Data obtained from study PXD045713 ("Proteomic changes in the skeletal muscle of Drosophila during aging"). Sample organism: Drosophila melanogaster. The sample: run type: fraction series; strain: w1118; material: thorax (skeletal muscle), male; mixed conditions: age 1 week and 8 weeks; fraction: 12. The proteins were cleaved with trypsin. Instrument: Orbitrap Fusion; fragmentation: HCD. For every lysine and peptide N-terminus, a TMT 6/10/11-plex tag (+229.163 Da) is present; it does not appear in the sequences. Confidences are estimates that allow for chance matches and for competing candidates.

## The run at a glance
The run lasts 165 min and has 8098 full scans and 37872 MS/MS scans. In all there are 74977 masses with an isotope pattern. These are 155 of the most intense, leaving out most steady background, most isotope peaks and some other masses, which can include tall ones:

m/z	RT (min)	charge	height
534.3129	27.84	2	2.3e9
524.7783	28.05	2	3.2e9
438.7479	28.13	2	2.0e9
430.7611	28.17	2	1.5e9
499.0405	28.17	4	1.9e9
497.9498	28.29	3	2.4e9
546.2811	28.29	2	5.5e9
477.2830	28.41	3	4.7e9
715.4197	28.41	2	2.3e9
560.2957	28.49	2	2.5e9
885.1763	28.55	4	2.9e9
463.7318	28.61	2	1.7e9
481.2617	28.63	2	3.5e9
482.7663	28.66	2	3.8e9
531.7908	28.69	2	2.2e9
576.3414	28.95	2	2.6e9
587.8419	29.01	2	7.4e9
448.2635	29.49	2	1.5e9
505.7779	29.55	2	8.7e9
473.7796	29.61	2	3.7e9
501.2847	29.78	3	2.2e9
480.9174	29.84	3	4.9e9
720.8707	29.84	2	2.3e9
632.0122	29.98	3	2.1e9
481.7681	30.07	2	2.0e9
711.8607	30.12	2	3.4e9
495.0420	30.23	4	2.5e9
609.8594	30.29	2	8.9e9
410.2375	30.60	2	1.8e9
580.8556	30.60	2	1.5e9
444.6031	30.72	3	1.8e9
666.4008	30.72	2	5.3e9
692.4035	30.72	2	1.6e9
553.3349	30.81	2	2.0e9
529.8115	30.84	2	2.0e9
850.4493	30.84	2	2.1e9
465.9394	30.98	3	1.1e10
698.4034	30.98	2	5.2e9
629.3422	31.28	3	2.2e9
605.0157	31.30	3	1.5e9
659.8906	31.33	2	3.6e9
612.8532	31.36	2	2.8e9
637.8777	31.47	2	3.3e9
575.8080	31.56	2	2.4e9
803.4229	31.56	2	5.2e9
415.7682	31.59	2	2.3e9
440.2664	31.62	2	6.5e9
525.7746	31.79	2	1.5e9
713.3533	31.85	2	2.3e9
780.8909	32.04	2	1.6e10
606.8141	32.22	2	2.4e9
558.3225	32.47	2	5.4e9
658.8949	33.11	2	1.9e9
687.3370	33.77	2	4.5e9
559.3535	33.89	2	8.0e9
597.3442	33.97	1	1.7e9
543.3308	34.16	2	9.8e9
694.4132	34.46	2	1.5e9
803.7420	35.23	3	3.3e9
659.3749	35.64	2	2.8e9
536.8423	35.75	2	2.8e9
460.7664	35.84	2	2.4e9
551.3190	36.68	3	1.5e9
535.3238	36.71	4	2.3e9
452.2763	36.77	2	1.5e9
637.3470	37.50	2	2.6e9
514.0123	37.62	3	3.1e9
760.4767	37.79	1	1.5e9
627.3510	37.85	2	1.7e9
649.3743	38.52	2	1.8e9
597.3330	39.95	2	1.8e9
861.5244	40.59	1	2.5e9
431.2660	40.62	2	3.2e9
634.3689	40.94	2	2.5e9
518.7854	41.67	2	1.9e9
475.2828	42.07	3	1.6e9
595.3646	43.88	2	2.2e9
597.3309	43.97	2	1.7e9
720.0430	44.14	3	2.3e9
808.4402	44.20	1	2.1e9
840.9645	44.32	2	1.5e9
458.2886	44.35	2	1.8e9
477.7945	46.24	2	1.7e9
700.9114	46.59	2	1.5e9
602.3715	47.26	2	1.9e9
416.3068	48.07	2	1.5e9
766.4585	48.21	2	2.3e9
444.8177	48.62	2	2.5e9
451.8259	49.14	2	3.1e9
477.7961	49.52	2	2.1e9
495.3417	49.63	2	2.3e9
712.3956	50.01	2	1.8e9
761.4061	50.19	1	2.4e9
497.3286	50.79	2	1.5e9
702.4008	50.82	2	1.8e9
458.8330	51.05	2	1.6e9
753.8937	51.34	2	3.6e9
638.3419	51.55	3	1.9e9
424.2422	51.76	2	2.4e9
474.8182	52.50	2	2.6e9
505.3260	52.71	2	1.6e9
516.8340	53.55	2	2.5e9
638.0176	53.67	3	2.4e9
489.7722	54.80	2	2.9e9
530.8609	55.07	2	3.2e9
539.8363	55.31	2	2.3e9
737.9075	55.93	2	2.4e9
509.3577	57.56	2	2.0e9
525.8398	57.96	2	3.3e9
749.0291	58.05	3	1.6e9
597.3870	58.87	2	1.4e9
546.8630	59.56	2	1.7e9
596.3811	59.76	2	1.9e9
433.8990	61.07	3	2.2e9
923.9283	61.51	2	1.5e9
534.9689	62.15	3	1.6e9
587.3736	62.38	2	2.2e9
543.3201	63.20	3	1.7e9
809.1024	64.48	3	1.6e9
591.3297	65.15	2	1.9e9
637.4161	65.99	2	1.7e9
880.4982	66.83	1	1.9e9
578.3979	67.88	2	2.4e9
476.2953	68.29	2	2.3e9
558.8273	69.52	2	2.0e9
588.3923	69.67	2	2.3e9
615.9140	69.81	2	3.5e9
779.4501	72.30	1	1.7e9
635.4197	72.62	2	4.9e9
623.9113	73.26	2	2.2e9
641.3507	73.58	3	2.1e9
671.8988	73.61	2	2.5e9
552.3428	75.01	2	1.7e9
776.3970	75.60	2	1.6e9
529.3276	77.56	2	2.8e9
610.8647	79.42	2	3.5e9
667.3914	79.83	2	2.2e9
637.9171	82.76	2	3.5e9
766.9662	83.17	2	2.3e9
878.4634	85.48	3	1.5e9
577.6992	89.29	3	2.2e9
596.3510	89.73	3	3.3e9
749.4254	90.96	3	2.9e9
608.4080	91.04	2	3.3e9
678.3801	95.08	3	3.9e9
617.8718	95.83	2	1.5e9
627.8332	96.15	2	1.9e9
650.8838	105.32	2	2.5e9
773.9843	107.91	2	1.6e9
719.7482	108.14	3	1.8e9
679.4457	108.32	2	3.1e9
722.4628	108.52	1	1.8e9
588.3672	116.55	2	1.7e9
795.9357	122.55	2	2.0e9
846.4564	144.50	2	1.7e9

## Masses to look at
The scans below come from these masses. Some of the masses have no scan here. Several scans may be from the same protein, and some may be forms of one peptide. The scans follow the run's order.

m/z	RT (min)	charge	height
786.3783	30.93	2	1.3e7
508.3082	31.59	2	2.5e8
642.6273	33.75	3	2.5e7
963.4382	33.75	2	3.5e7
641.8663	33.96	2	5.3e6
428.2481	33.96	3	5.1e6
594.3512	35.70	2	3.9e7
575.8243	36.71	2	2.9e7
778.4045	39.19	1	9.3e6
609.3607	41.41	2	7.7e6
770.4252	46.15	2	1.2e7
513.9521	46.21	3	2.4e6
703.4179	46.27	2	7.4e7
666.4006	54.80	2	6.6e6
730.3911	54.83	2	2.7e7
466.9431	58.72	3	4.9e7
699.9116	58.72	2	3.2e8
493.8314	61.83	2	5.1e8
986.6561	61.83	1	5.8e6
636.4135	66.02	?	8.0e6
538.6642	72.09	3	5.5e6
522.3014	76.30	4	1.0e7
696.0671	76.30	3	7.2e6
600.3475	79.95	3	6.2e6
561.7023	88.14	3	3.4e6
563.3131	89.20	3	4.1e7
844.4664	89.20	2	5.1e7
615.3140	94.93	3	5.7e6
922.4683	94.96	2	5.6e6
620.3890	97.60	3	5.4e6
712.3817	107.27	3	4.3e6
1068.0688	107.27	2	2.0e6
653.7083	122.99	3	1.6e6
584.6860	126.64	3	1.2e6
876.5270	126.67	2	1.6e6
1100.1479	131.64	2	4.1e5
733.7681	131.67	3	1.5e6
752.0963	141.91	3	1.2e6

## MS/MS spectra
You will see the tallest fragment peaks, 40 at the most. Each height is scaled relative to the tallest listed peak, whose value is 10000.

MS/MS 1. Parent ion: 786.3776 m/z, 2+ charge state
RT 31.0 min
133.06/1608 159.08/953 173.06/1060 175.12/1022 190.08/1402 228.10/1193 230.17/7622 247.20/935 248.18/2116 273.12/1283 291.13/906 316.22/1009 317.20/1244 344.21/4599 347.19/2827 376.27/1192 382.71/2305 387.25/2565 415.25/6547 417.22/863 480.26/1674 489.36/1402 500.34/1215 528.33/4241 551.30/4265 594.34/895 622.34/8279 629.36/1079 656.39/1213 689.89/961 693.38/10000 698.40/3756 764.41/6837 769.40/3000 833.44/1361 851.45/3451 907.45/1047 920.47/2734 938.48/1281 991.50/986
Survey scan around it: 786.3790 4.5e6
What it could be:
1. SYAAAASSASNATGN [almost certain]
From: Nuclear pore complex protein Nup58 (Nup58, Q9VDV3)
Fragment assignments: y1 133.06 | y2 190.08 | y3 291.13 | b1 317.20 | b2 480.26 | b3 551.30 | b4 622.34 | b5 693.38 | b6 764.41 | b7 851.45 | b8 938.48 | y2-NH3 173.06 | y3-H2O 273.12 | b7-H2O 833.44 | b8-H2O 920.47 | b9-H2O 991.50 | a4 594.34 | internal AS 159.08 | whole tag 230.17

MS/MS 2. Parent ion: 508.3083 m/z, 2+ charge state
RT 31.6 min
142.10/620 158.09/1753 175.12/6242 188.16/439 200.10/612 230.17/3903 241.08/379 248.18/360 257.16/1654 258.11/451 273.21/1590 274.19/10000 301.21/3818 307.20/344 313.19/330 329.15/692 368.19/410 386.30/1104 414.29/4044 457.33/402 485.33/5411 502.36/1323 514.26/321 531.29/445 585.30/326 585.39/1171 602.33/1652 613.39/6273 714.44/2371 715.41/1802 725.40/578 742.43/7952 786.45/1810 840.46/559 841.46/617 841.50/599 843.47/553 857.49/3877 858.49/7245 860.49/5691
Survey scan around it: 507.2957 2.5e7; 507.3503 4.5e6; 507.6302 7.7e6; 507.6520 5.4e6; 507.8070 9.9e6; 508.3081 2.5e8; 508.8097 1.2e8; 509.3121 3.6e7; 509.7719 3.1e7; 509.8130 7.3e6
What it could be:
1. AIAQEVR [almost certain]
From: Bifunctional methylenetetrahydrofolate dehydrogenase/cyclohydrolase, mitochondrial (Nmdmc, Q04448)
Fragment assignments: y1 175.12 | y2 274.19 | y4 531.29 | y5 602.33 | y6 715.41 | b1 301.21 | b2 414.29 | b3 485.33 | b4 613.39 | b5 742.43 | b6 841.50 | y1-NH3 158.09 | y2-NH3 257.16 | y4-NH3 514.26 | y5-NH3 585.30 | b5-NH3 725.40 | a1 273.21 | a2 386.30 | a3 457.33 | a4 585.39 | a5 714.44 | internal AQ 200.10 | internal QE 258.11 | internal IAQ 313.19 | internal AQE 329.15 | whole tag 230.17

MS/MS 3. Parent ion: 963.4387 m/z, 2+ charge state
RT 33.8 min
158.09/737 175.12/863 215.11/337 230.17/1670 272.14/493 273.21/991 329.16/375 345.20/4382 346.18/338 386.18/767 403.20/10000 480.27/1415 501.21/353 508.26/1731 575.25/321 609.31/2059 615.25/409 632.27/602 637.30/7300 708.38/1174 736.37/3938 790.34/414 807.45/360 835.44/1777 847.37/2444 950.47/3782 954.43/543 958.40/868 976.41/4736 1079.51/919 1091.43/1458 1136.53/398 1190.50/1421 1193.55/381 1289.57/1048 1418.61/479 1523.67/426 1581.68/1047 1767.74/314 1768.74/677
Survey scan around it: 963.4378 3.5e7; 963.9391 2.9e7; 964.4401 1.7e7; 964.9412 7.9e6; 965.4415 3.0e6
What it could be:
1. DYEVVDEGGTGGDGGGGR [almost certain]
From: Synapse-associated protein of 47 kDa (Sap47, Q960T2)
Fragment assignments: y1 175.12 | y4 346.18 | y5 403.20 | y7 575.25 | y8 632.27 | y10 790.34 | y11 847.37 | y12 976.41 | y13 1091.43 | y14 1190.50 | y15 1289.57 | y16 1418.61 | y17 1581.68 | b1 345.20 | b2 508.26 | b3 637.30 | b4 736.37 | b5 835.44 | b6 950.47 | b7 1079.51 | b8 1136.53 | b9 1193.55 | b13 1523.67 | y1-NH3 158.09 | y2-NH3 215.11 | y3-NH3 272.14 | y4-NH3 329.16 | y5-NH3 386.18 | y6-NH3 501.21 | y8-NH3 615.25 | y12-H2O 958.40 | a2 480.27 | a3 609.31 | a4 708.38 | a5 807.45 | prec-H2O^2 954.43 | whole tag 230.17

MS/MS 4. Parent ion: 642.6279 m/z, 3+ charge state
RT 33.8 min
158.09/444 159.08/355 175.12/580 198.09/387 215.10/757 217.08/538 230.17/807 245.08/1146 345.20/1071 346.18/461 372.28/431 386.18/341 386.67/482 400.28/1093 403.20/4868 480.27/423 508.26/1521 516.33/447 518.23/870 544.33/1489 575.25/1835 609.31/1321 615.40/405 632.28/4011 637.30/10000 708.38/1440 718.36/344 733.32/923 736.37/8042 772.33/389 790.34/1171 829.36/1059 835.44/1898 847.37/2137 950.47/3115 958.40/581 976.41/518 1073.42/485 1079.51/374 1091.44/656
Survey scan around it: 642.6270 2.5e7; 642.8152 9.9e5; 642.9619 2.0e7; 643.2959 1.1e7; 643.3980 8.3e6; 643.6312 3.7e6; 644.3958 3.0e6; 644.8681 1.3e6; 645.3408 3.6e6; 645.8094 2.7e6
Same neutral mass as scan 3, in a different charge state and at about the same time. The peaks in common include that scan's y4, y5, y7, y8, y10, y11, y12 and y13.
What it could be:
1. DYEVVDEGGTGGDGGGGR [almost certain]
From: Synapse-associated protein of 47 kDa (Sap47, Q960T2)
Fragment assignments: y1 175.12 | y4 346.18 | y5 403.20 | y6 518.23 | y7 575.25 | y8 632.28 | y9 733.32 | y10 790.34 | y11 847.37 | y12 976.41 | y13 1091.44 | b1 345.20 | b2 508.26 | b3 637.30 | b4 736.37 | b5 835.44 | b6 950.47 | b7 1079.51 | y1-NH3 158.09 | y5-NH3 386.18 | y10-H2O 772.33 | y10-H2O^2 386.67 | y11-H2O 829.36 | y12-H2O 958.40 | y13-H2O 1073.42 | b4-H2O 718.36 | a2 480.27 | a3 609.31 | a4 708.38 | internal GT 159.08 | internal VD 215.10 | internal DE-CO 217.08 | internal DE 245.08 | whole tag 230.17

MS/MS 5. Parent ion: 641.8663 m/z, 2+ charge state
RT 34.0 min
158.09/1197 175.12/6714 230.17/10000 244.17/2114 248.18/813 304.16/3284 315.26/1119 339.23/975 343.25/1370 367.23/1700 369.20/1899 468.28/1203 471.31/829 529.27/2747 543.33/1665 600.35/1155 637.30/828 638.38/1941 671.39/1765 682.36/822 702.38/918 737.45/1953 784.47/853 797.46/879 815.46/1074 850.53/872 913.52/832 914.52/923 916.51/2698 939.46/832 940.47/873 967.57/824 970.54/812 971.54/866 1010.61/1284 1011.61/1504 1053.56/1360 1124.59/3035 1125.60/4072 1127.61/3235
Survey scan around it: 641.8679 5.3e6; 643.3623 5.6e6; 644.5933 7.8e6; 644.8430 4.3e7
What it could be:
1. HTIGVLEER [highly likely]
From: ArfGAP with SH3 domain, ANK repeat and PH domain-containing protein (Asap, A1Z7A6)
Fragment assignments: y1 175.12 | y2 304.16 | y6 702.38 | y7 815.46 | y8 916.51 | b1 367.23 | b2 468.28 | b4 638.38 | b5 737.45 | b6 850.53 | y1-NH3 158.09 | a1 339.23 | whole tag 230.17

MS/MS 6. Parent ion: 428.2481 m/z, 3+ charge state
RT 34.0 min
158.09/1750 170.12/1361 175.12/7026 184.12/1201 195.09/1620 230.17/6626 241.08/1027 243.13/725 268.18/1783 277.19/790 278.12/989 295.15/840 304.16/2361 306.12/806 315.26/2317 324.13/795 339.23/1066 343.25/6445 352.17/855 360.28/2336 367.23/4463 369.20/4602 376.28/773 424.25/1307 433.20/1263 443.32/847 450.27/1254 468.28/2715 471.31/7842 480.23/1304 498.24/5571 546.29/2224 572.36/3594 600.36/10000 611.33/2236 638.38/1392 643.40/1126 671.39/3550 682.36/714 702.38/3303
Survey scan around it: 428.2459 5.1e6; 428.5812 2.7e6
Same neutral mass as scan 5, at another charge and at about the same time. Shared peaks include that scan's b1, b2, b4, y1, y2 and y6.
What it could be:
1. HTIGVLEER [almost certain]
From: ArfGAP with SH3 domain, ANK repeat and PH domain-containing protein (Asap, A1Z7A6)
Fragment assignments: y1 175.12 | y2 304.16 | y3 433.20 | y4 546.29 | y6 702.38 | b1 367.23 | b1^2 184.12 | b2 468.28 | b4 638.38 | y1-NH3 158.09 | b2-H2O 450.27 | a1 339.23 | whole tag 230.17

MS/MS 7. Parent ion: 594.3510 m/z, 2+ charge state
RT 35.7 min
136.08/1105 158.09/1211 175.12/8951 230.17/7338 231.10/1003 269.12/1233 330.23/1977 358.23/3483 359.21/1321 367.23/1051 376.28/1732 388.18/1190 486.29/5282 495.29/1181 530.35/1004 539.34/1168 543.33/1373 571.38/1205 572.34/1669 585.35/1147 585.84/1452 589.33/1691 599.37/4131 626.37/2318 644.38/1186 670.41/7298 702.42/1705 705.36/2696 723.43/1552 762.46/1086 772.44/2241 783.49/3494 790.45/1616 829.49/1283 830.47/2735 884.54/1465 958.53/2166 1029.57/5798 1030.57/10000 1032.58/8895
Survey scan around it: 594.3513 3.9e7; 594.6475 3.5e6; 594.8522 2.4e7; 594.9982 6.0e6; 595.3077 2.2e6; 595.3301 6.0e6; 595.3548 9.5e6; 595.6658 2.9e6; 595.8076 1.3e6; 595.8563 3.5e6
What it could be:
1. QQIALTER [almost certain]
From: Nuclear pore complex protein Nup58 (Nup58, Q9VDV3)
Fragment assignments: y1 175.12 | y5 589.33 | y6 702.42 | y7 830.47 | b1 358.23 | b2 486.29 | b3 599.37 | b4 670.41 | b5 783.49 | b6 884.54 | y1-NH3 158.09 | y3-NH3 388.18 | a1 330.23 | a3 571.38 | prec-H2O^2 585.35 | prec-NH3^2 585.84 | internal TE 231.10 | whole tag 230.17

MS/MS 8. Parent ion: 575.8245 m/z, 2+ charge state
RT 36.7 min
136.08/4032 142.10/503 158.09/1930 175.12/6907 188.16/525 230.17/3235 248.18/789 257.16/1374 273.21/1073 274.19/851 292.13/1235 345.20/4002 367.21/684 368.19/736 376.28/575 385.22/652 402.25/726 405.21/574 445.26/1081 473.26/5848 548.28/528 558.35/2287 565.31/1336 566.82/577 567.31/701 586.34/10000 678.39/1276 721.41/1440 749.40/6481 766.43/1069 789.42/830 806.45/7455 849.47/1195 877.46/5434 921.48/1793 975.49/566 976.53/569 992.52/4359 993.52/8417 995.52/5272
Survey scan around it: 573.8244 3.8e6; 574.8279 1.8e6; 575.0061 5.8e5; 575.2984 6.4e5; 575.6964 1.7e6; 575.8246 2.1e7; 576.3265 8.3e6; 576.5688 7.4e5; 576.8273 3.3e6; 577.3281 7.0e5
What it could be:
1. DQLYQVR [almost certain]
From: Uncharacterized protein, isoform C (Dmel\CG9784, M9PHS8)
Fragment assignments: y1 175.12 | y2 274.19 | y3 402.25 | y4 565.31 | y5 678.39 | y6 806.45 | b1 345.20 | b2 473.26 | b3 586.34 | b4 749.40 | b5 877.46 | b6 976.53 | y1-NH3 158.09 | y2-NH3 257.16 | y3-NH3 385.22 | y4-NH3 548.28 | y6-NH3 789.42 | a2 445.26 | a3 558.35 | a4 721.41 | a5 849.47 | prec-H2O^2 566.82 | prec-NH3^2 567.31 | internal YQ 292.13 | internal QLY 405.21 | imm Y 136.08 | whole tag 230.17

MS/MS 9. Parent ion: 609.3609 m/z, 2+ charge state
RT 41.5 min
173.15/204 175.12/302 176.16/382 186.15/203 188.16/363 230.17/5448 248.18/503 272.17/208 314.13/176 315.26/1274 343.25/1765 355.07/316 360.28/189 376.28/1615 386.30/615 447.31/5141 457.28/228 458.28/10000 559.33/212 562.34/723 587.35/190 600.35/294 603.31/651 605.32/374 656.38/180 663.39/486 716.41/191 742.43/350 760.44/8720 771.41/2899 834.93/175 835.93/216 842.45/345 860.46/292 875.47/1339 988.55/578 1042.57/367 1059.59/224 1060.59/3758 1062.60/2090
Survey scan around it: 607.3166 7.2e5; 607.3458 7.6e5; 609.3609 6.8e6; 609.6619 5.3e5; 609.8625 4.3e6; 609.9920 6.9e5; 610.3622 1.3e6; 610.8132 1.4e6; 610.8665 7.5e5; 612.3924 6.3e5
What it could be:
1. LDPTDAK [almost certain]
From: IP07868p (CG14034, Q4V5V9)
Fragment assignments: y1 376.28 | y2 447.31 | y3 562.34 | y4 663.39 | y5 760.44 | y6 875.47 | b1 343.25 | b2 458.28 | b4 656.38 | b5 771.41 | b6 842.45 | y5-H2O 742.43 | a1 315.26 | prec-H2O^2 600.35 | internal DPT 314.13 | whole tag 230.17

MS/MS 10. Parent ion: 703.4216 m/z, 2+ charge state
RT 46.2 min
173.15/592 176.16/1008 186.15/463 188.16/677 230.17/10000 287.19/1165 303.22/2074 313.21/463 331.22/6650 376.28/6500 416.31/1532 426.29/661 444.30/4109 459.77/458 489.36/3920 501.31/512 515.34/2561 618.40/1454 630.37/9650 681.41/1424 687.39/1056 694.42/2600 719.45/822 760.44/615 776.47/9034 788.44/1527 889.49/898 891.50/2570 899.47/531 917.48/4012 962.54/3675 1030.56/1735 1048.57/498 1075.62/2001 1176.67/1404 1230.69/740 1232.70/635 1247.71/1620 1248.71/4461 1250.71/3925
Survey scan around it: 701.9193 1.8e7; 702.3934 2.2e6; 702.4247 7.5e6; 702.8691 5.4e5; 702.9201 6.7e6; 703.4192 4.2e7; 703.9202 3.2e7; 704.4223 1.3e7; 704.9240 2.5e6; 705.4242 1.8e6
What it could be:
1. TIADGTEIK [almost certain]
From: Coatomer subunit beta' (beta'COP, O62621)
Fragment assignments: y1 376.28 | y2 489.36 | y3 618.40 | y4 719.45 | y5 776.47 | y6 891.50 | y7 962.54 | y8 1075.62 | b1 331.22 | b2 444.30 | b3 515.34 | b4 630.37 | b5 687.39 | b6 788.44 | b7 917.48 | b8 1030.56 | b2-H2O 426.29 | b7-H2O 899.47 | a1 303.22 | a2 416.31 | a6 760.44 | a7 889.49 | prec-H2O^2 694.42 | whole tag 230.17

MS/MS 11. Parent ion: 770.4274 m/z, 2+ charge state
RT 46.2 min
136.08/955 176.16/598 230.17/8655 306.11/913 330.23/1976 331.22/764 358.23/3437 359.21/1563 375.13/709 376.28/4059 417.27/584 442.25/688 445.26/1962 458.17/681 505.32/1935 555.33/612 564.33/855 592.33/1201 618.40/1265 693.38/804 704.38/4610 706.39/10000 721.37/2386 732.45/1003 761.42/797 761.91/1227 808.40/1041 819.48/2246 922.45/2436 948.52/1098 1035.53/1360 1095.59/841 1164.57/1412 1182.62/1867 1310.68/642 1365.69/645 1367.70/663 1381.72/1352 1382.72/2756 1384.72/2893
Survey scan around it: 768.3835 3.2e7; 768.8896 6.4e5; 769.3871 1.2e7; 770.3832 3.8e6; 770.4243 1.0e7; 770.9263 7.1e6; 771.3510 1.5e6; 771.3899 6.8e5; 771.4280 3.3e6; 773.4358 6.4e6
What it could be:
1. QSFESNLEK [almost certain]
From: Proteasome-associated protein ECM29 homolog (CG8858, Q9V677)
Fragment assignments: y1 376.28 | y2 505.32 | y3 618.40 | y4 732.45 | y5 819.48 | y6 948.52 | y7 1095.59 | y8 1182.62 | b1 358.23 | b2 445.26 | b3 592.33 | b4 721.37 | b5 808.40 | b6 922.45 | b7 1035.53 | b8 1164.57 | a1 330.23 | a2 417.27 | a3 564.33 | a4 693.38 | prec-H2O^2 761.42 | prec-NH3^2 761.91 | whole tag 230.17

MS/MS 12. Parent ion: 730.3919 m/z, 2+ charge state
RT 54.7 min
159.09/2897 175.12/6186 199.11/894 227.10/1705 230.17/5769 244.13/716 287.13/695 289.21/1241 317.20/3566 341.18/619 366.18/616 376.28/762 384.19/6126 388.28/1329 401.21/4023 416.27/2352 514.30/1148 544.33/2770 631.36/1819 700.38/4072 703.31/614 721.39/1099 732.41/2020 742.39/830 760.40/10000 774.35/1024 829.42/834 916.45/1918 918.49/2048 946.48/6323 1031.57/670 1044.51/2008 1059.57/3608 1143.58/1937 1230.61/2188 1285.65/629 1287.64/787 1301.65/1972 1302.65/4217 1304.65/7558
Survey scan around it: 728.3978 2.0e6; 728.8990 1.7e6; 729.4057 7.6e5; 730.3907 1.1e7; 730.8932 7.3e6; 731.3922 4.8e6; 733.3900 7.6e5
What it could be:
1. SVQSEWLPER [almost certain]
From: E3 ubiquitin-protein ligase lubel (LUBEL, Q8IPJ3)
Fragment assignments: y1 175.12 | y3 401.21 | y4 514.30 | y5 700.38 | y6 829.42 | y7 916.45 | y8 1044.51 | y9 1143.58 | b1 317.20 | b2 416.27 | b3 544.33 | b4 631.36 | b5 760.40 | b6 946.48 | b7 1059.57 | y2-NH3 287.13 | y3-NH3 384.19 | b5-H2O 742.39 | a1 289.21 | a2 388.28 | a5 732.41 | a6 918.49 | a7 1031.57 | prec-H2O^2 721.39 | internal PE-CO 199.11 | internal PE 227.10 | imm W 159.09 | whole tag 230.17

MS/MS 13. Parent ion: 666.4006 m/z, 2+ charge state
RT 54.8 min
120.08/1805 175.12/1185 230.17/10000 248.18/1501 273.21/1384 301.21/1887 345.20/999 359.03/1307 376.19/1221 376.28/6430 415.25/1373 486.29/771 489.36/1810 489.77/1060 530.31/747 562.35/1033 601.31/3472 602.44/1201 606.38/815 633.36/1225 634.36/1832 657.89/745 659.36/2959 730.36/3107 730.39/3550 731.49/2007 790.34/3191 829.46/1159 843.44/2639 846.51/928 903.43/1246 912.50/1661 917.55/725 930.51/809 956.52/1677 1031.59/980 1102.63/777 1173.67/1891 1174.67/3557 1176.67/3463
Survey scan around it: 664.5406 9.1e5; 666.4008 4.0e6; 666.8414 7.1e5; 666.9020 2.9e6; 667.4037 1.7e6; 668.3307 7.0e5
What it could be:
1. ANADELLK [almost certain]
From: RE05944p (CG10500, Q8SY25)
Fragment assignments: y1 376.28 | y2 489.36 | y3 602.44 | y4 731.49 | y5 846.51 | y6 917.55 | y7 1031.59 | b1 301.21 | b2 415.25 | b3 486.29 | b4 601.31 | b5 730.36 | b6 843.44 | b7 956.52 | a1 273.21 | prec-NH3^2 657.89 | whole tag 230.17

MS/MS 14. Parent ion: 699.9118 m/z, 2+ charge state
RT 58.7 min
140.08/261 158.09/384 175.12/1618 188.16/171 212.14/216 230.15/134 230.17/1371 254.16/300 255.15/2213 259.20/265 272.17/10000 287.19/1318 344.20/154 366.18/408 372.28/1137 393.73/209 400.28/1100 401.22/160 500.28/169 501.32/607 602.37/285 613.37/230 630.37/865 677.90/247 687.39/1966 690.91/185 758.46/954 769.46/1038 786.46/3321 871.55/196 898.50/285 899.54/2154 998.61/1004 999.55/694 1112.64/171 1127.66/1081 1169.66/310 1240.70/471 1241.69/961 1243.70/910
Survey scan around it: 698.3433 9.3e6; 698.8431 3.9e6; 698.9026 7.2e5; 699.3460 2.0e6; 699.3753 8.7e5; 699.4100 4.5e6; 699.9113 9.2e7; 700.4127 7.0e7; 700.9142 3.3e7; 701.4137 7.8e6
What it could be:
1. GITEGVIVEPR [almost certain]
From: Inosine triphosphate pyrophosphatase (CG8891, Q9VMW7)
Fragment assignments: y1 175.12 | y2 272.17 | y3 401.22 | y4 500.28 | y5 613.37 | y7 769.46 | y8 898.50 | y9 999.55 | y10 1112.64 | b1 287.19 | b2 400.28 | b3 501.32 | b4 630.37 | b5 687.39 | b6 786.46 | b7 899.54 | b8 998.61 | b9 1127.66 | y1-NH3 158.09 | y2-H2O 254.16 | y2-NH3 255.15 | a1 259.20 | a2 372.28 | a4 602.37 | a6 758.46 | a7 871.55 | prec-H2O^2 690.91 | whole tag 230.17

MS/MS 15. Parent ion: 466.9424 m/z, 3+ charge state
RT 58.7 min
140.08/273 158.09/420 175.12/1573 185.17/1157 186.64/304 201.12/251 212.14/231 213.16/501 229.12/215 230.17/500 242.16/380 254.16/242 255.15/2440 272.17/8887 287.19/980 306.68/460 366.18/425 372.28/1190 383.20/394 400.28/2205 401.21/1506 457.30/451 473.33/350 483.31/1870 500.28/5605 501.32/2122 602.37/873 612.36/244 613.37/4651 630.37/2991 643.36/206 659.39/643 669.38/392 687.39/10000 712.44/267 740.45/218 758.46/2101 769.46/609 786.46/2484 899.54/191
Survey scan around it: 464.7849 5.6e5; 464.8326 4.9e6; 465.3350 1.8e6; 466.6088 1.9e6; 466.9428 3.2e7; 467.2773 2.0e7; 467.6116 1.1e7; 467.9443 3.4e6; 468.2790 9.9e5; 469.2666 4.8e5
The same neutral mass as scan 14, in a different charge state and at about the same time. Recurring here: scan 14's b6, b7, y1, y2, y3, y4, y5 and y7.
What it could be:
1. GITEGVIVEPR [almost certain]
From: Inosine triphosphate pyrophosphatase (CG8891, Q9VMW7)
Fragment assignments: y1 175.12 | y2 272.17 | y3 401.21 | y4 500.28 | y5 613.37 | y6 712.44 | y7 769.46 | b1 287.19 | b2 400.28 | b3 501.32 | b4 630.37 | b5 687.39 | b6 786.46 | b7 899.54 | y1-NH3 158.09 | y2-H2O 254.16 | y2-NH3 255.15 | y3-H2O 383.20 | b3-H2O 483.31 | b4-H2O 612.36 | b5-H2O 669.38 | a2 372.28 | a3 473.33 | a4 602.37 | a5 659.39 | a6 758.46 | internal VI-CO 185.17 | internal VE-CO 201.12 | internal VI 213.16 | internal VE 229.12 | whole tag 230.17

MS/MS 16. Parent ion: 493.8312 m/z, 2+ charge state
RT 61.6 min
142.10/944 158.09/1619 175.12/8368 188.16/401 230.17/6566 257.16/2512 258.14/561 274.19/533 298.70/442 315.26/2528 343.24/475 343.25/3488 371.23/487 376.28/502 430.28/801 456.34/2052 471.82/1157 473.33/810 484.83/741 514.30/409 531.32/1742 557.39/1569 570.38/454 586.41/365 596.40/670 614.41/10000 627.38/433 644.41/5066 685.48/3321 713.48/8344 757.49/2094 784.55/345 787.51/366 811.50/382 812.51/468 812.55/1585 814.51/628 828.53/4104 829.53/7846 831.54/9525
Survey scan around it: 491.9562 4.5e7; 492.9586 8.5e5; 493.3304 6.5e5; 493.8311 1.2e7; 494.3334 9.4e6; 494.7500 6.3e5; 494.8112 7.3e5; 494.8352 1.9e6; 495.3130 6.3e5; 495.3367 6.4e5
What it could be:
1. ILTGVVR [almost certain]
From: Small ribosomal subunit protein uS17 (RpS11, Q0E9B6)
Fragment assignments: y1 175.12 | y2 274.19 | y4 430.28 | y5 531.32 | y6 644.41 | b1 343.25 | b2 456.34 | b3 557.39 | b4 614.41 | b5 713.48 | b6 812.55 | y1-NH3 158.09 | y2-NH3 257.16 | y5-NH3 514.30 | y6-NH3 627.38 | b4-H2O 596.40 | a1 315.26 | a4 586.41 | a5 685.48 | a6 784.55 | prec-H2O^2 484.83 | internal TGV 258.14 | internal LTGV 371.23 | whole tag 230.17

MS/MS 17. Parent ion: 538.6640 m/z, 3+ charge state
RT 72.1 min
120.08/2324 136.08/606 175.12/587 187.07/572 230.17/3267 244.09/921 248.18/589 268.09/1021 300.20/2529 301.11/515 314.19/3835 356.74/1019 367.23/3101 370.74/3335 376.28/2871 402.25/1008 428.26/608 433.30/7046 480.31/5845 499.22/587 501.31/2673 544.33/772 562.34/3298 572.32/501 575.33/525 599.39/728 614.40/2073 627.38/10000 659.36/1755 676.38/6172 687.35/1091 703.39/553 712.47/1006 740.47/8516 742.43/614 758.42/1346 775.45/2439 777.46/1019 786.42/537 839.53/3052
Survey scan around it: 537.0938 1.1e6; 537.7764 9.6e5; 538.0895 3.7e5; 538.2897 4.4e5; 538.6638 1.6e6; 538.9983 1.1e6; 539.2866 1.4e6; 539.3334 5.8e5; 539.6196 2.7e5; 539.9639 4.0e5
What it could be:
1. HLFLVVNEGK [almost certain]
From: MIP11594p (Dmel\CG12828, A8DY51)
Fragment assignments: y1 376.28 | y2 433.30 | y3 562.34 | y4 676.38 | y5 775.45 | b1 367.23 | b2 480.31 | b3 627.38 | b3^2 314.19 | b4 740.47 | b4^2 370.74 | b5 839.53 | y3-H2O 544.33 | y4-NH3 659.36 | y5-NH3 758.42 | a3 599.39 | a4 712.47 | internal EG 187.07 | internal NE 244.09 | internal NEG 301.11 | imm F 120.08 | whole tag 230.17

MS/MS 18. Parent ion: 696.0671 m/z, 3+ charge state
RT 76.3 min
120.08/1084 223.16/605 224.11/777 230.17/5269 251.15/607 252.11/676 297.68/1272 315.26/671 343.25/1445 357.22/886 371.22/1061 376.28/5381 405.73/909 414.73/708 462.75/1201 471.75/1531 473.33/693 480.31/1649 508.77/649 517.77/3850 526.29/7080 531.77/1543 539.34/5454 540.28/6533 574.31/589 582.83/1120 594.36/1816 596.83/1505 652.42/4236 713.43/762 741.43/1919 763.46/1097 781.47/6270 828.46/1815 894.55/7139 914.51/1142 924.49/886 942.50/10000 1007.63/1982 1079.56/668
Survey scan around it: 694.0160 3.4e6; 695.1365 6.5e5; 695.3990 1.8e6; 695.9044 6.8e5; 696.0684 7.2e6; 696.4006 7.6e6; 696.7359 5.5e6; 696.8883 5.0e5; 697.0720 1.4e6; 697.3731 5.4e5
What it could be:
1. LHNFSNHLIELYK [almost certain]
From: Rhythmically expressed gene 2 protein (Reg-2, Q94915)
Fragment assignments: y1 376.28 | y2 539.34 | y3 652.42 | y4 781.47 | y5 894.55 | y6 1007.63 | b1 343.25 | b2 480.31 | b3 594.36 | b3^2 297.68 | b4 741.43 | b4^2 371.22 | b5 828.46 | b5^2 414.73 | b6 942.50 | b6^2 471.75 | b7 1079.56 | b7^2 540.28 | b8^2 596.83 | y4-H2O 763.46 | b5-H2O^2 405.73 | b6-H2O 924.49 | b6-H2O^2 462.75 | b7-NH3^2 531.77 | a1 315.26 | a4 713.43 | a6 914.51 | internal HL-CO 223.16 | internal HN-CO 224.11 | internal HL 251.15 | internal HN 252.11 | imm F 120.08 | whole tag 230.17

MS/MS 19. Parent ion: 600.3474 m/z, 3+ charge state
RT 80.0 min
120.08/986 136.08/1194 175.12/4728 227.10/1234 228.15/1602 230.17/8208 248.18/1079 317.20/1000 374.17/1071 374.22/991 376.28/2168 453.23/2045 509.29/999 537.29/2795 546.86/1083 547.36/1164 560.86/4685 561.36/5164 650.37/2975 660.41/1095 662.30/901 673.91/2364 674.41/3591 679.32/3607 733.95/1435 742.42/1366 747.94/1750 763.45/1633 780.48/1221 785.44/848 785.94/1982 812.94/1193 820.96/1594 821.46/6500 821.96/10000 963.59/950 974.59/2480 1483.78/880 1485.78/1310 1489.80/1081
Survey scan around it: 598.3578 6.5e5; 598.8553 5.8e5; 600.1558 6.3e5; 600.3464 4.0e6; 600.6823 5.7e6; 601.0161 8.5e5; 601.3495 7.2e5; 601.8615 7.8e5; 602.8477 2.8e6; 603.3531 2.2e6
What it could be:
1. SGYLLKPEFMR [almost certain]
From: 1-phosphatidylinositol 4,5-bisphosphate phosphodiesterase classes I and II (Plc21C, P25455)
Fragment assignments: y1 175.12 | y3 453.23 | y5 679.32 | b1 317.20 | b2 374.22 | b3 537.29 | b4 650.37 | b5 763.45 | b6^2 560.86 | b8^2 673.91 | y5-NH3 662.30 | a3 509.29 | internal PEF 374.17 | imm F 120.08 | imm Y 136.08 | whole tag 230.17 | b6^2 isotope 561.36 | b8^2 isotope 674.41

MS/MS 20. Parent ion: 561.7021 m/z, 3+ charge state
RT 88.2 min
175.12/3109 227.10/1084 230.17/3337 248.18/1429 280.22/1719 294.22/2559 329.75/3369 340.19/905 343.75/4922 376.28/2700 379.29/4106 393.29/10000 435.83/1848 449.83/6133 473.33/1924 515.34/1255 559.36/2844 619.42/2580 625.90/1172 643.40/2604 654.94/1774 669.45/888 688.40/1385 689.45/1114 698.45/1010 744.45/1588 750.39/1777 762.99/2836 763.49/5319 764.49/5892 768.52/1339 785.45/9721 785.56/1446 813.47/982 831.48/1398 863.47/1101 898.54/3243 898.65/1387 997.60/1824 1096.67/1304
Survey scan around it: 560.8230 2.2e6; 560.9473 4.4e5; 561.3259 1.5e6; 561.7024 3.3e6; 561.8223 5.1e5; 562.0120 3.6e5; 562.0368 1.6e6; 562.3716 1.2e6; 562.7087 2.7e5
What it could be:
1. KVVLPELASIR [almost certain]
From: 1-phosphatidylinositol 4,5-bisphosphate phosphodiesterase classes I and II (Plc21C, P25455)
Fragment assignments: y1 175.12 | y5 559.36 | y6 688.40 | y7 785.45 | y8 898.54 | y9 997.60 | y10 1096.67 | b1^2 294.22 | b2^2 343.75 | b3 785.56 | b3^2 393.29 | b4 898.65 | b4^2 449.83 | b7^2 619.42 | b8^2 654.94 | b9^2 698.45 | b9-H2O^2 689.45 | internal PE 227.10 | internal LPE 340.19 | whole tag 230.17

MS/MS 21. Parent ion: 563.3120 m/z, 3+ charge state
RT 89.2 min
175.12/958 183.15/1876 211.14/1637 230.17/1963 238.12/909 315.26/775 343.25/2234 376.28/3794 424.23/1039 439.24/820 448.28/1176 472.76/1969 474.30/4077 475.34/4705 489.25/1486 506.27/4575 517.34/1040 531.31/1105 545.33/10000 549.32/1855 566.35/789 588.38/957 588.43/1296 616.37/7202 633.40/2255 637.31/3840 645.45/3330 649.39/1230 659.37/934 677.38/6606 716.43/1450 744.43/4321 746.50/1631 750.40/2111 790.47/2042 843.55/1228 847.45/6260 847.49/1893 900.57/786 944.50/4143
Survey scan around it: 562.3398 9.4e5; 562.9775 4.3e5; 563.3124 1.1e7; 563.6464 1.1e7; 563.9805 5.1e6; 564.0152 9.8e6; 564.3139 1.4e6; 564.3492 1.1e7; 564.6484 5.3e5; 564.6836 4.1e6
What it could be:
1. LMAAQPPIMPAYR [almost certain]
From: LD43650p (Mtch, Q9V3Y4)
Fragment assignments: y1 175.12 | y4 506.27 | y5 637.31 | y6 750.40 | y7 847.45 | y7^2 424.23 | y8 944.50 | y8^2 472.76 | b1 343.25 | b2 474.30 | b3 545.33 | b4 616.37 | b5 744.43 | y4-NH3 489.25 | a1 315.26 | a3 517.34 | a4 588.38 | a5 716.43 | internal PI-CO 183.15 | internal PI 211.14 | internal PPIM 439.24 | whole tag 230.17

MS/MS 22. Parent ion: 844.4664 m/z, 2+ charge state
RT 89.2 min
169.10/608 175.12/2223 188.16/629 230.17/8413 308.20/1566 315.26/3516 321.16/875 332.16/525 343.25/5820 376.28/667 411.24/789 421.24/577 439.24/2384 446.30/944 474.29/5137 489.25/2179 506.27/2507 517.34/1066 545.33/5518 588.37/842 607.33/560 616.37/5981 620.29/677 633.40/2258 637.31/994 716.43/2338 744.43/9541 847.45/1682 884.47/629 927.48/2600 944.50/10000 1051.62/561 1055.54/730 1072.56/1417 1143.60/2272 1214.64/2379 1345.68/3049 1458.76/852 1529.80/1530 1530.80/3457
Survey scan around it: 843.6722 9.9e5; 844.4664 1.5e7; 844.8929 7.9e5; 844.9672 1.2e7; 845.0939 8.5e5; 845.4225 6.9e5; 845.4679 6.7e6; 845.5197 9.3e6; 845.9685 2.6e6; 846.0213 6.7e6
Same neutral mass as scan 21, in a different charge state and at about the same time. The peaks in common include that scan's b3, b4, b5, y1, y4, y5, y7 and y8.
What it could be:
1. LMAAQPPIMPAYR [almost certain]
From: LD43650p (Mtch, Q9V3Y4)
Fragment assignments: y1 175.12 | y4 506.27 | y5 637.31 | y7 847.45 | y8 944.50 | y9 1072.56 | y10 1143.60 | y11 1214.64 | y12 1345.68 | b1 343.25 | b2 474.29 | b3 545.33 | b4 616.37 | b5 744.43 | b8 1051.62 | y2-NH3 321.16 | y4-NH3 489.25 | y5-NH3 620.29 | y8-NH3 927.48 | y9-NH3 1055.54 | a1 315.26 | a2 446.30 | a3 517.34 | a4 588.37 | a5 716.43 | internal PA 169.10 | internal PPI 308.20 | internal PAY 332.16 | internal PPIM 439.24 | internal PPIMPA 607.33 | whole tag 230.17

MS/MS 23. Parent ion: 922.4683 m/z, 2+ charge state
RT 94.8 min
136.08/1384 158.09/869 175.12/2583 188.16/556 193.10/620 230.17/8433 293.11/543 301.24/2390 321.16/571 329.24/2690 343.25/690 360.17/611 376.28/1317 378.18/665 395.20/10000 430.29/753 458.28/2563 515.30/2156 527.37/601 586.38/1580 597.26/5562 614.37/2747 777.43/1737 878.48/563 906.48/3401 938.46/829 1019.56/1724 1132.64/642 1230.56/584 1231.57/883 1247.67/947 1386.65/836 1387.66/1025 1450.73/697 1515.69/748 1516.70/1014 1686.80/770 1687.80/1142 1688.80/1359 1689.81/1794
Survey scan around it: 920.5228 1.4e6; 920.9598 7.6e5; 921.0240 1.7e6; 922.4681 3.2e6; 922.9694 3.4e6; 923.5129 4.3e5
What it could be:
1. VEGVYELIDSDGYR [almost certain]
From: Cuticular protein 30B (Cpr30B, Q9VLB1)
Fragment assignments: y1 175.12 | y3 395.20 | y5 597.26 | y8 938.46 | y10 1230.56 | y12 1386.65 | y13 1515.69 | b1 329.24 | b2 458.28 | b3 515.30 | b4 614.37 | b5 777.43 | b6 906.48 | b7 1019.56 | b8 1132.64 | b9 1247.67 | y1-NH3 158.09 | y2-NH3 321.16 | y3-NH3 378.18 | a1 301.24 | a2 430.29 | a4 586.38 | a6 878.48 | internal YE 293.11 | imm Y 136.08 | whole tag 230.17 | y10 isotope 1231.57 | y12 isotope 1387.66 | y13 isotope 1516.70

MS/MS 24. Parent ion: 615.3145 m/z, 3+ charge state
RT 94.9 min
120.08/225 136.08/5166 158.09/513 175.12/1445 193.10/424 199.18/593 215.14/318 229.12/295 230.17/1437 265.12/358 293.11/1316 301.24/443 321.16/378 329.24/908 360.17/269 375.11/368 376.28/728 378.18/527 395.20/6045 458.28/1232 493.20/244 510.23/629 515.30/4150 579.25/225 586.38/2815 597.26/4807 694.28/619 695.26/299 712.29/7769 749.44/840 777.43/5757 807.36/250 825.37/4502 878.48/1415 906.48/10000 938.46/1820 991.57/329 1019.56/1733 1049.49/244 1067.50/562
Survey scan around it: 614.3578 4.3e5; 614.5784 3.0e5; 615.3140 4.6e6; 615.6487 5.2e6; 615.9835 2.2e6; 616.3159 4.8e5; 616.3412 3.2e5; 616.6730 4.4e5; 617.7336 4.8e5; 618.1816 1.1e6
Same neutral mass as scan 23, in a different charge state and at about the same time. Shared peaks include scan 23's b3, b5, b6, b7, y1, y3, y5 and y8.
What it could be:
1. VEGVYELIDSDGYR [almost certain]
From: Cuticular protein 30B (Cpr30B, Q9VLB1)
Fragment assignments: y1 175.12 | y3 395.20 | y4 510.23 | y5 597.26 | y6 712.29 | y7 825.37 | y8 938.46 | y9 1067.50 | b1 329.24 | b2 458.28 | b3 515.30 | b5 777.43 | b6 906.48 | b7 1019.56 | y1-NH3 158.09 | y2-NH3 321.16 | y3-NH3 378.18 | y4-NH3 493.20 | y5-H2O 579.25 | y6-H2O 694.28 | y6-NH3 695.26 | y7-H2O 807.36 | y9-H2O 1049.49 | a1 301.24 | a5 749.44 | a6 878.48 | a7 991.57 | internal ID 229.12 | internal YE-CO 265.12 | internal YE 293.11 | internal DSDG 375.11 | imm Y 136.08 | whole tag 230.17

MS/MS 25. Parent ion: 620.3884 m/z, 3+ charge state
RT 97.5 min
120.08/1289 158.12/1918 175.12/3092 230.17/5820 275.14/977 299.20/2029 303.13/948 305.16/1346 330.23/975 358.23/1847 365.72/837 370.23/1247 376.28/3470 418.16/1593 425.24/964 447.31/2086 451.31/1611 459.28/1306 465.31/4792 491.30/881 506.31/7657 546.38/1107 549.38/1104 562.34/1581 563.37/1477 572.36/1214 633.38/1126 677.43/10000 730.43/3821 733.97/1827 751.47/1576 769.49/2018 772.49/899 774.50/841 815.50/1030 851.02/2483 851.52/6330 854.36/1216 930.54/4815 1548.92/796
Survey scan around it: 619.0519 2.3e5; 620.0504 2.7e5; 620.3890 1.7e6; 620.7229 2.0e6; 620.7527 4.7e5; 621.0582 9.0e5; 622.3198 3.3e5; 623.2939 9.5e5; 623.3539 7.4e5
What it could be:
1. QTLKPVIDIAFR [almost certain]
From: Protein crumbs (crb, P10040)
Fragment assignments: y1 175.12 | y4 506.31 | y8 930.54 | y11^2 751.47 | b1 358.23 | b2 459.28 | b3 572.36 | b4^2 465.31 | b6^2 563.37 | b8^2 677.43 | b9^2 733.97 | b10^2 769.49 | y2-NH3 305.16 | a1 330.23 | internal PVID 425.24 | imm F 120.08 | whole tag 230.17

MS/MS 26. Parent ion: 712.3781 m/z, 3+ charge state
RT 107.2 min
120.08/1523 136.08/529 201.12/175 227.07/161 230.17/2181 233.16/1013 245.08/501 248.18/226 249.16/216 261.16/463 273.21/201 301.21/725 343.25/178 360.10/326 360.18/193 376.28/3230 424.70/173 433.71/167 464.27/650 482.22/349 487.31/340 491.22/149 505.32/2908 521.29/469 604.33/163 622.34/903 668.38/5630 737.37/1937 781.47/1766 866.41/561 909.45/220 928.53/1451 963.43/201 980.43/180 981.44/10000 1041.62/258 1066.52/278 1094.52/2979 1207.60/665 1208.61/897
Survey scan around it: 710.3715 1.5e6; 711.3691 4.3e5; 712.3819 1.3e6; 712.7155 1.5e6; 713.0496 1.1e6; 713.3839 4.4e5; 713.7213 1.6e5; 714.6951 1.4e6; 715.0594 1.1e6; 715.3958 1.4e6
What it could be:
1. AYGTDEDIIFIYEK [highly likely]
From: IP14353p (CG13760-RB, C6TP49)
Fragment assignments: y1 376.28 | y2 505.32 | y3 668.38 | y4 781.47 | y5 928.53 | y6 1041.62 | b1 301.21 | b2 464.27 | b3 521.29 | b4 622.34 | b5 737.37 | b6 866.41 | b7 981.44 | b8 1094.52 | b9 1207.60 | y2-H2O 487.31 | y13-NH3^2 909.45 | b4-H2O 604.33 | b7-H2O 963.43 | a1 273.21 | a8 1066.52 | internal DE-H2O 227.07 | internal IF-CO 233.16 | internal DE 245.08 | internal IF 261.16 | internal DED 360.10 | imm F 120.08 | imm Y 136.08 | whole tag 230.17 | b9 isotope 1208.61

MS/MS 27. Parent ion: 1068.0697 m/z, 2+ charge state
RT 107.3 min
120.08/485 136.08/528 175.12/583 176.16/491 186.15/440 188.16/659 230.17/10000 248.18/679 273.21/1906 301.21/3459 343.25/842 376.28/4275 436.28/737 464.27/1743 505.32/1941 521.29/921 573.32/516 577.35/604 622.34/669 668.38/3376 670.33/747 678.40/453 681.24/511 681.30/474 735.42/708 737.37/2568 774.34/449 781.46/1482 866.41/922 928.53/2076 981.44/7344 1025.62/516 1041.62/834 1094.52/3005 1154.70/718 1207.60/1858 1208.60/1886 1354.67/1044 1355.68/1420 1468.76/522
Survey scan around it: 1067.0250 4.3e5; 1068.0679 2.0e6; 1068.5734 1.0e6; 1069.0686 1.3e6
Same neutral mass as scan 26, in a different charge state and at about the same time. Recurring here: that scan's b8, b9, y1, y2, y3, y4, y5 and y6.
What it could be:
1. AYGTDEDIIFIYEK [almost certain]
From: IP14353p (CG13760-RB, C6TP49)
Fragment assignments: y1 376.28 | y2 505.32 | y3 668.38 | y4 781.46 | y5 928.53 | y6 1041.62 | y7 1154.70 | b1 301.21 | b2 464.27 | b3 521.29 | b4 622.34 | b5 737.37 | b6 866.41 | b7 981.44 | b8 1094.52 | b9 1207.60 | b10 1354.67 | a1 273.21 | a2 436.28 | imm F 120.08 | imm Y 136.08 | whole tag 230.17 | b9 isotope 1208.60 | b10 isotope 1355.68

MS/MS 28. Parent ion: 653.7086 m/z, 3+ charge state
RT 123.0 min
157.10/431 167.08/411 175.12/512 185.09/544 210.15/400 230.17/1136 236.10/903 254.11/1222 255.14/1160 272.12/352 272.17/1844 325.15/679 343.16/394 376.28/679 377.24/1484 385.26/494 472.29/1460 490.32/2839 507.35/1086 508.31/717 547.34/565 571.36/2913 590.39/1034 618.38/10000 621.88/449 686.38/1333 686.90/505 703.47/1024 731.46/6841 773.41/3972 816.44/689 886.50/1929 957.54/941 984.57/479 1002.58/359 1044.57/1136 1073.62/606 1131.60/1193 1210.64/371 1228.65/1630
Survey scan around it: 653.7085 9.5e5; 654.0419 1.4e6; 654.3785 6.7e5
What it could be:
1. FLQIPSSALSDVSIPR [almost certain]
From: Uncharacterized protein, isoform C (CG40500, Q0KHN6)
Fragment assignments: y1 175.12 | y2 272.17 | y3 385.26 | y4 472.29 | y5 571.36 | y6 686.38 | y7 773.41 | y8 886.50 | y9 957.54 | y10 1044.57 | y11 1131.60 | y12 1228.65 | b1 377.24 | b2 490.32 | b3 618.38 | b4 731.46 | b7 1002.58 | b8 1073.62 | y2-NH3 255.14 | y12-H2O 1210.64 | b7-H2O 984.57 | a3 590.39 | a4 703.47 | internal PS-CO 157.10 | internal PS-H2O 167.08 | internal PS 185.09 | internal PSS-H2O 254.11 | internal PSS 272.12 | internal PSSA 343.16 | whole tag 230.17

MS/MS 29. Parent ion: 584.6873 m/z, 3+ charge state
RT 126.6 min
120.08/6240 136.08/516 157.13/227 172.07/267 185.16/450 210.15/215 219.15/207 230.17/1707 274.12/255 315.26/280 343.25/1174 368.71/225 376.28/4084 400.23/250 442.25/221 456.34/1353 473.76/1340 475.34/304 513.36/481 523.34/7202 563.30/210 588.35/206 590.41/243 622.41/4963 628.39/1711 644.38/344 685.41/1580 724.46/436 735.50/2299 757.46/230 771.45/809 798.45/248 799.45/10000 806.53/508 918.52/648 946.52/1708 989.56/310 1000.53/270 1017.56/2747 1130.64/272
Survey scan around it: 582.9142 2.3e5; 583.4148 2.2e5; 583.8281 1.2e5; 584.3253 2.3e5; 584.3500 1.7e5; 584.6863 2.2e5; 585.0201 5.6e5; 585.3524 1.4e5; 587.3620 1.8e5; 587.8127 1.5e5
What it could be:
1. IIGDGNFAIVFK [almost certain]
From: Serine/threonine-protein kinase CG17528 (CG17528, Q7PLI7)
Fragment assignments: y1 376.28 | y2 523.34 | y3 622.41 | y4 735.50 | y5 806.53 | b1 343.25 | b2 456.34 | b3 513.36 | b4 628.39 | b5 685.41 | b6 799.45 | b7 946.52 | b8 1017.56 | b9 1130.64 | b8-NH3 1000.53 | a1 315.26 | a6 771.45 | a7 918.52 | a8 989.56 | internal GN 172.07 | imm F 120.08 | whole tag 230.17

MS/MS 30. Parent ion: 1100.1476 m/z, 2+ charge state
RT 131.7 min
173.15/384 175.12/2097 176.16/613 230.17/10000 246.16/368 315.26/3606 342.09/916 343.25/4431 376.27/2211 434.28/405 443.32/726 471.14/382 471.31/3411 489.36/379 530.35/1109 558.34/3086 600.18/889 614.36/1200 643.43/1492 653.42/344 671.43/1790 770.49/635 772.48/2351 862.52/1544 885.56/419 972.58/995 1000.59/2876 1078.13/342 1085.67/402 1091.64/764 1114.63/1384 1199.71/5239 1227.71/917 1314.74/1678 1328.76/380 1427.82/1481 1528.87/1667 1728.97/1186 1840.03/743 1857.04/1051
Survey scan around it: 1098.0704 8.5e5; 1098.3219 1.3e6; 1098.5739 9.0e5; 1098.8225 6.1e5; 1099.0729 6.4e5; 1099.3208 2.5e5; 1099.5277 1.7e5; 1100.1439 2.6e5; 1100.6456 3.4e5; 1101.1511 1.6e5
What it could be:
1. IQSLTLDNLTTANLLIAR [almost certain]
From: ArfGAP with SH3 domain, ANK repeat and PH domain-containing protein (Asap, A1Z7A6)
Fragment assignments: y1 175.12 | y2 246.16 | y7 770.49 | y9 972.58 | y10 1085.67 | y11 1199.71 | y12 1314.74 | y13 1427.82 | y14 1528.87 | y16 1728.97 | y17 1857.04 | b1 343.25 | b2 471.31 | b3 558.34 | b4 671.43 | b5 772.48 | b6 885.56 | b7 1000.59 | b8 1114.63 | b9 1227.71 | b10 1328.76 | y17-NH3 1840.03 | b4-H2O 653.42 | a1 315.26 | a2 443.32 | a3 530.35 | a4 643.43 | prec-NH3^2 1091.64 | whole tag 230.17

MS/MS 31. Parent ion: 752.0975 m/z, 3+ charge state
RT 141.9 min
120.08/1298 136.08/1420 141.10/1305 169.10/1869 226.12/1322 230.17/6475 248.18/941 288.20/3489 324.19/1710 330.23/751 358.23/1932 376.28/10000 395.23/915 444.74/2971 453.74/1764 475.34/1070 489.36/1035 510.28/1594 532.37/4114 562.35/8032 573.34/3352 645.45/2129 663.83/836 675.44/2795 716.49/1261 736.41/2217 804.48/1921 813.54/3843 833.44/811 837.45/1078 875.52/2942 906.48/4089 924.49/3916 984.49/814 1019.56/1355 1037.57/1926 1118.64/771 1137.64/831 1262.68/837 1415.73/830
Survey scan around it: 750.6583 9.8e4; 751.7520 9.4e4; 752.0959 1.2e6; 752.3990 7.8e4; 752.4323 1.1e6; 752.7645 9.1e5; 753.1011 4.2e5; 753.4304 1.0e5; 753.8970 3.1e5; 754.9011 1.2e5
What it could be:
1. ETLYTSIVGSVAEIWK [almost certain]
From: LD43650p (Mtch, Q9V3Y4)
Fragment assignments: y1 376.28 | y2 562.35 | y3 675.44 | y4 804.48 | y5 875.52 | y8 1118.64 | b3 573.34 | b4 736.41 | b5 837.45 | b6 924.49 | b7 1037.57 | b6-H2O 906.48 | b7-H2O 1019.56 | b10-H2O 1262.68 | imm Y 136.08 | whole tag 230.17

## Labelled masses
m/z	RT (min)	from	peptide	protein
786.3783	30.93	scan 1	SYAAAASSASNATGN	Nup58
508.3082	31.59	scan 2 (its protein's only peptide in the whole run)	AIAQEVR	Nmdmc (rests on one peptide)
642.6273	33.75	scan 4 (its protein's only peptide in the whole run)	DYEVVDEGGTGGDGGGGR	Sap47 (rests on one peptide)
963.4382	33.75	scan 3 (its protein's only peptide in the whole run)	DYEVVDEGGTGGDGGGGR	Sap47 (rests on one peptide)
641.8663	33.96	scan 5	HTIGVLEER	Asap
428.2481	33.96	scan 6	HTIGVLEER	Asap
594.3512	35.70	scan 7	QQIALTER	Nup58
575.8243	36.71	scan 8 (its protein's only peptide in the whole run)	DQLYQVR	Uncharacterized protein, isoform C (M9PHS8) (rests on one peptide)
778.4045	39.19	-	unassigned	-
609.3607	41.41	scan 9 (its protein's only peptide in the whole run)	LDPTDAK	IP07868p (Q4V5V9) (rests on one peptide)
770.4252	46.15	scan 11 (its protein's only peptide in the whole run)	QSFESNLEK	CG8858 (rests on one peptide)
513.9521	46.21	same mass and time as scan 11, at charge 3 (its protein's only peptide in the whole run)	QSFESNLEK	CG8858 (rests on one peptide)
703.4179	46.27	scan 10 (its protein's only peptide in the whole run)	TIADGTEIK	beta'COP (rests on one peptide)
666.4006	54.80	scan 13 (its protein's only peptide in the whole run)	ANADELLK	RE05944p (Q8SY25) (rests on one peptide)
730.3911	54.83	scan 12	SVQSEWLPER	LUBEL
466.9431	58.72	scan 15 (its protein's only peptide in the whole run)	GITEGVIVEPR	CG8891 (rests on one peptide)
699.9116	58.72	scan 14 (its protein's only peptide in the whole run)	GITEGVIVEPR	CG8891 (rests on one peptide)
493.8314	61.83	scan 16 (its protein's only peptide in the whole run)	ILTGVVR	RpS11 (rests on one peptide)
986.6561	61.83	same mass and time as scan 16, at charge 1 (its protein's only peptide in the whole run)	ILTGVVR	RpS11 (rests on one peptide)
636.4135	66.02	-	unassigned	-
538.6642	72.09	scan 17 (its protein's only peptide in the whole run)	HLFLVVNEGK	MIP11594p (A8DY51) (rests on one peptide)
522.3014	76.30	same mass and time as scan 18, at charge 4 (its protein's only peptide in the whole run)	LHNFSNHLIELYK	Reg-2 (rests on one peptide)
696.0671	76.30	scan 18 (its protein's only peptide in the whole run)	LHNFSNHLIELYK	Reg-2 (rests on one peptide)
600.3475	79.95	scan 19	SGYLLKPEFMR	Plc21C
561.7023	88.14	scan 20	KVVLPELASIR	Plc21C
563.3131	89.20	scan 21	LMAAQPPIMPAYR	Mtch
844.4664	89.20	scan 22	LMAAQPPIMPAYR	Mtch
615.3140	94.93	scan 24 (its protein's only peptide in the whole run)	VEGVYELIDSDGYR	Cpr30B (rests on one peptide)
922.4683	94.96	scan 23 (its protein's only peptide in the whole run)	VEGVYELIDSDGYR	Cpr30B (rests on one peptide)
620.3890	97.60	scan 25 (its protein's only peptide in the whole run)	QTLKPVIDIAFR	crb (rests on one peptide)
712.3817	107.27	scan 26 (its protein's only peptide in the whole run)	AYGTDEDIIFIYEK	IP14353p (C6TP49) (rests on one peptide)
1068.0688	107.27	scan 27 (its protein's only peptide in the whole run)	AYGTDEDIIFIYEK	IP14353p (C6TP49) (rests on one peptide)
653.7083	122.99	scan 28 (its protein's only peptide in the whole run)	FLQIPSSALSDVSIPR	Uncharacterized protein, isoform C (Q0KHN6) (rests on one peptide)
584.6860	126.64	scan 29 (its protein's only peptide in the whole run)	IIGDGNFAIVFK	CG17528 (rests on one peptide)
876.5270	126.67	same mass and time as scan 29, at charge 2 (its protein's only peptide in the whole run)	IIGDGNFAIVFK	CG17528 (rests on one peptide)
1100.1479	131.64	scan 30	IQSLTLDNLTTANLLIAR	Asap
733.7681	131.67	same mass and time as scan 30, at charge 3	IQSLTLDNLTTANLLIAR	Asap
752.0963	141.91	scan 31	ETLYTSIVGSVAEIWK	Mtch

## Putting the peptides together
- Scans 1 and 7: 2 peptides of Nuclear pore complex protein Nup58 (Nup58, Q9VDV3). These scans cover residues 429-436 and 532-546 of its 546 residues.
- Scans 5, 6 and 30: 2 peptides of ArfGAP with SH3 domain, ANK repeat and PH domain-containing protein (Asap, A1Z7A6). These scans cover residues 36-44 and 480-497 of its 1155 residues.
- Scans 19 and 20: 2 peptides of 1-phosphatidylinositol 4,5-bisphosphate phosphodiesterase classes I and II (Plc21C, P25455). These scans cover residues 705-715 and 795-805 of its 1318 residues.
- Scans 21, 22 and 31: 2 peptides of LD43650p (Mtch, Q9V3Y4). These scans cover residues 167-182 and 257-269 of its 316 residues.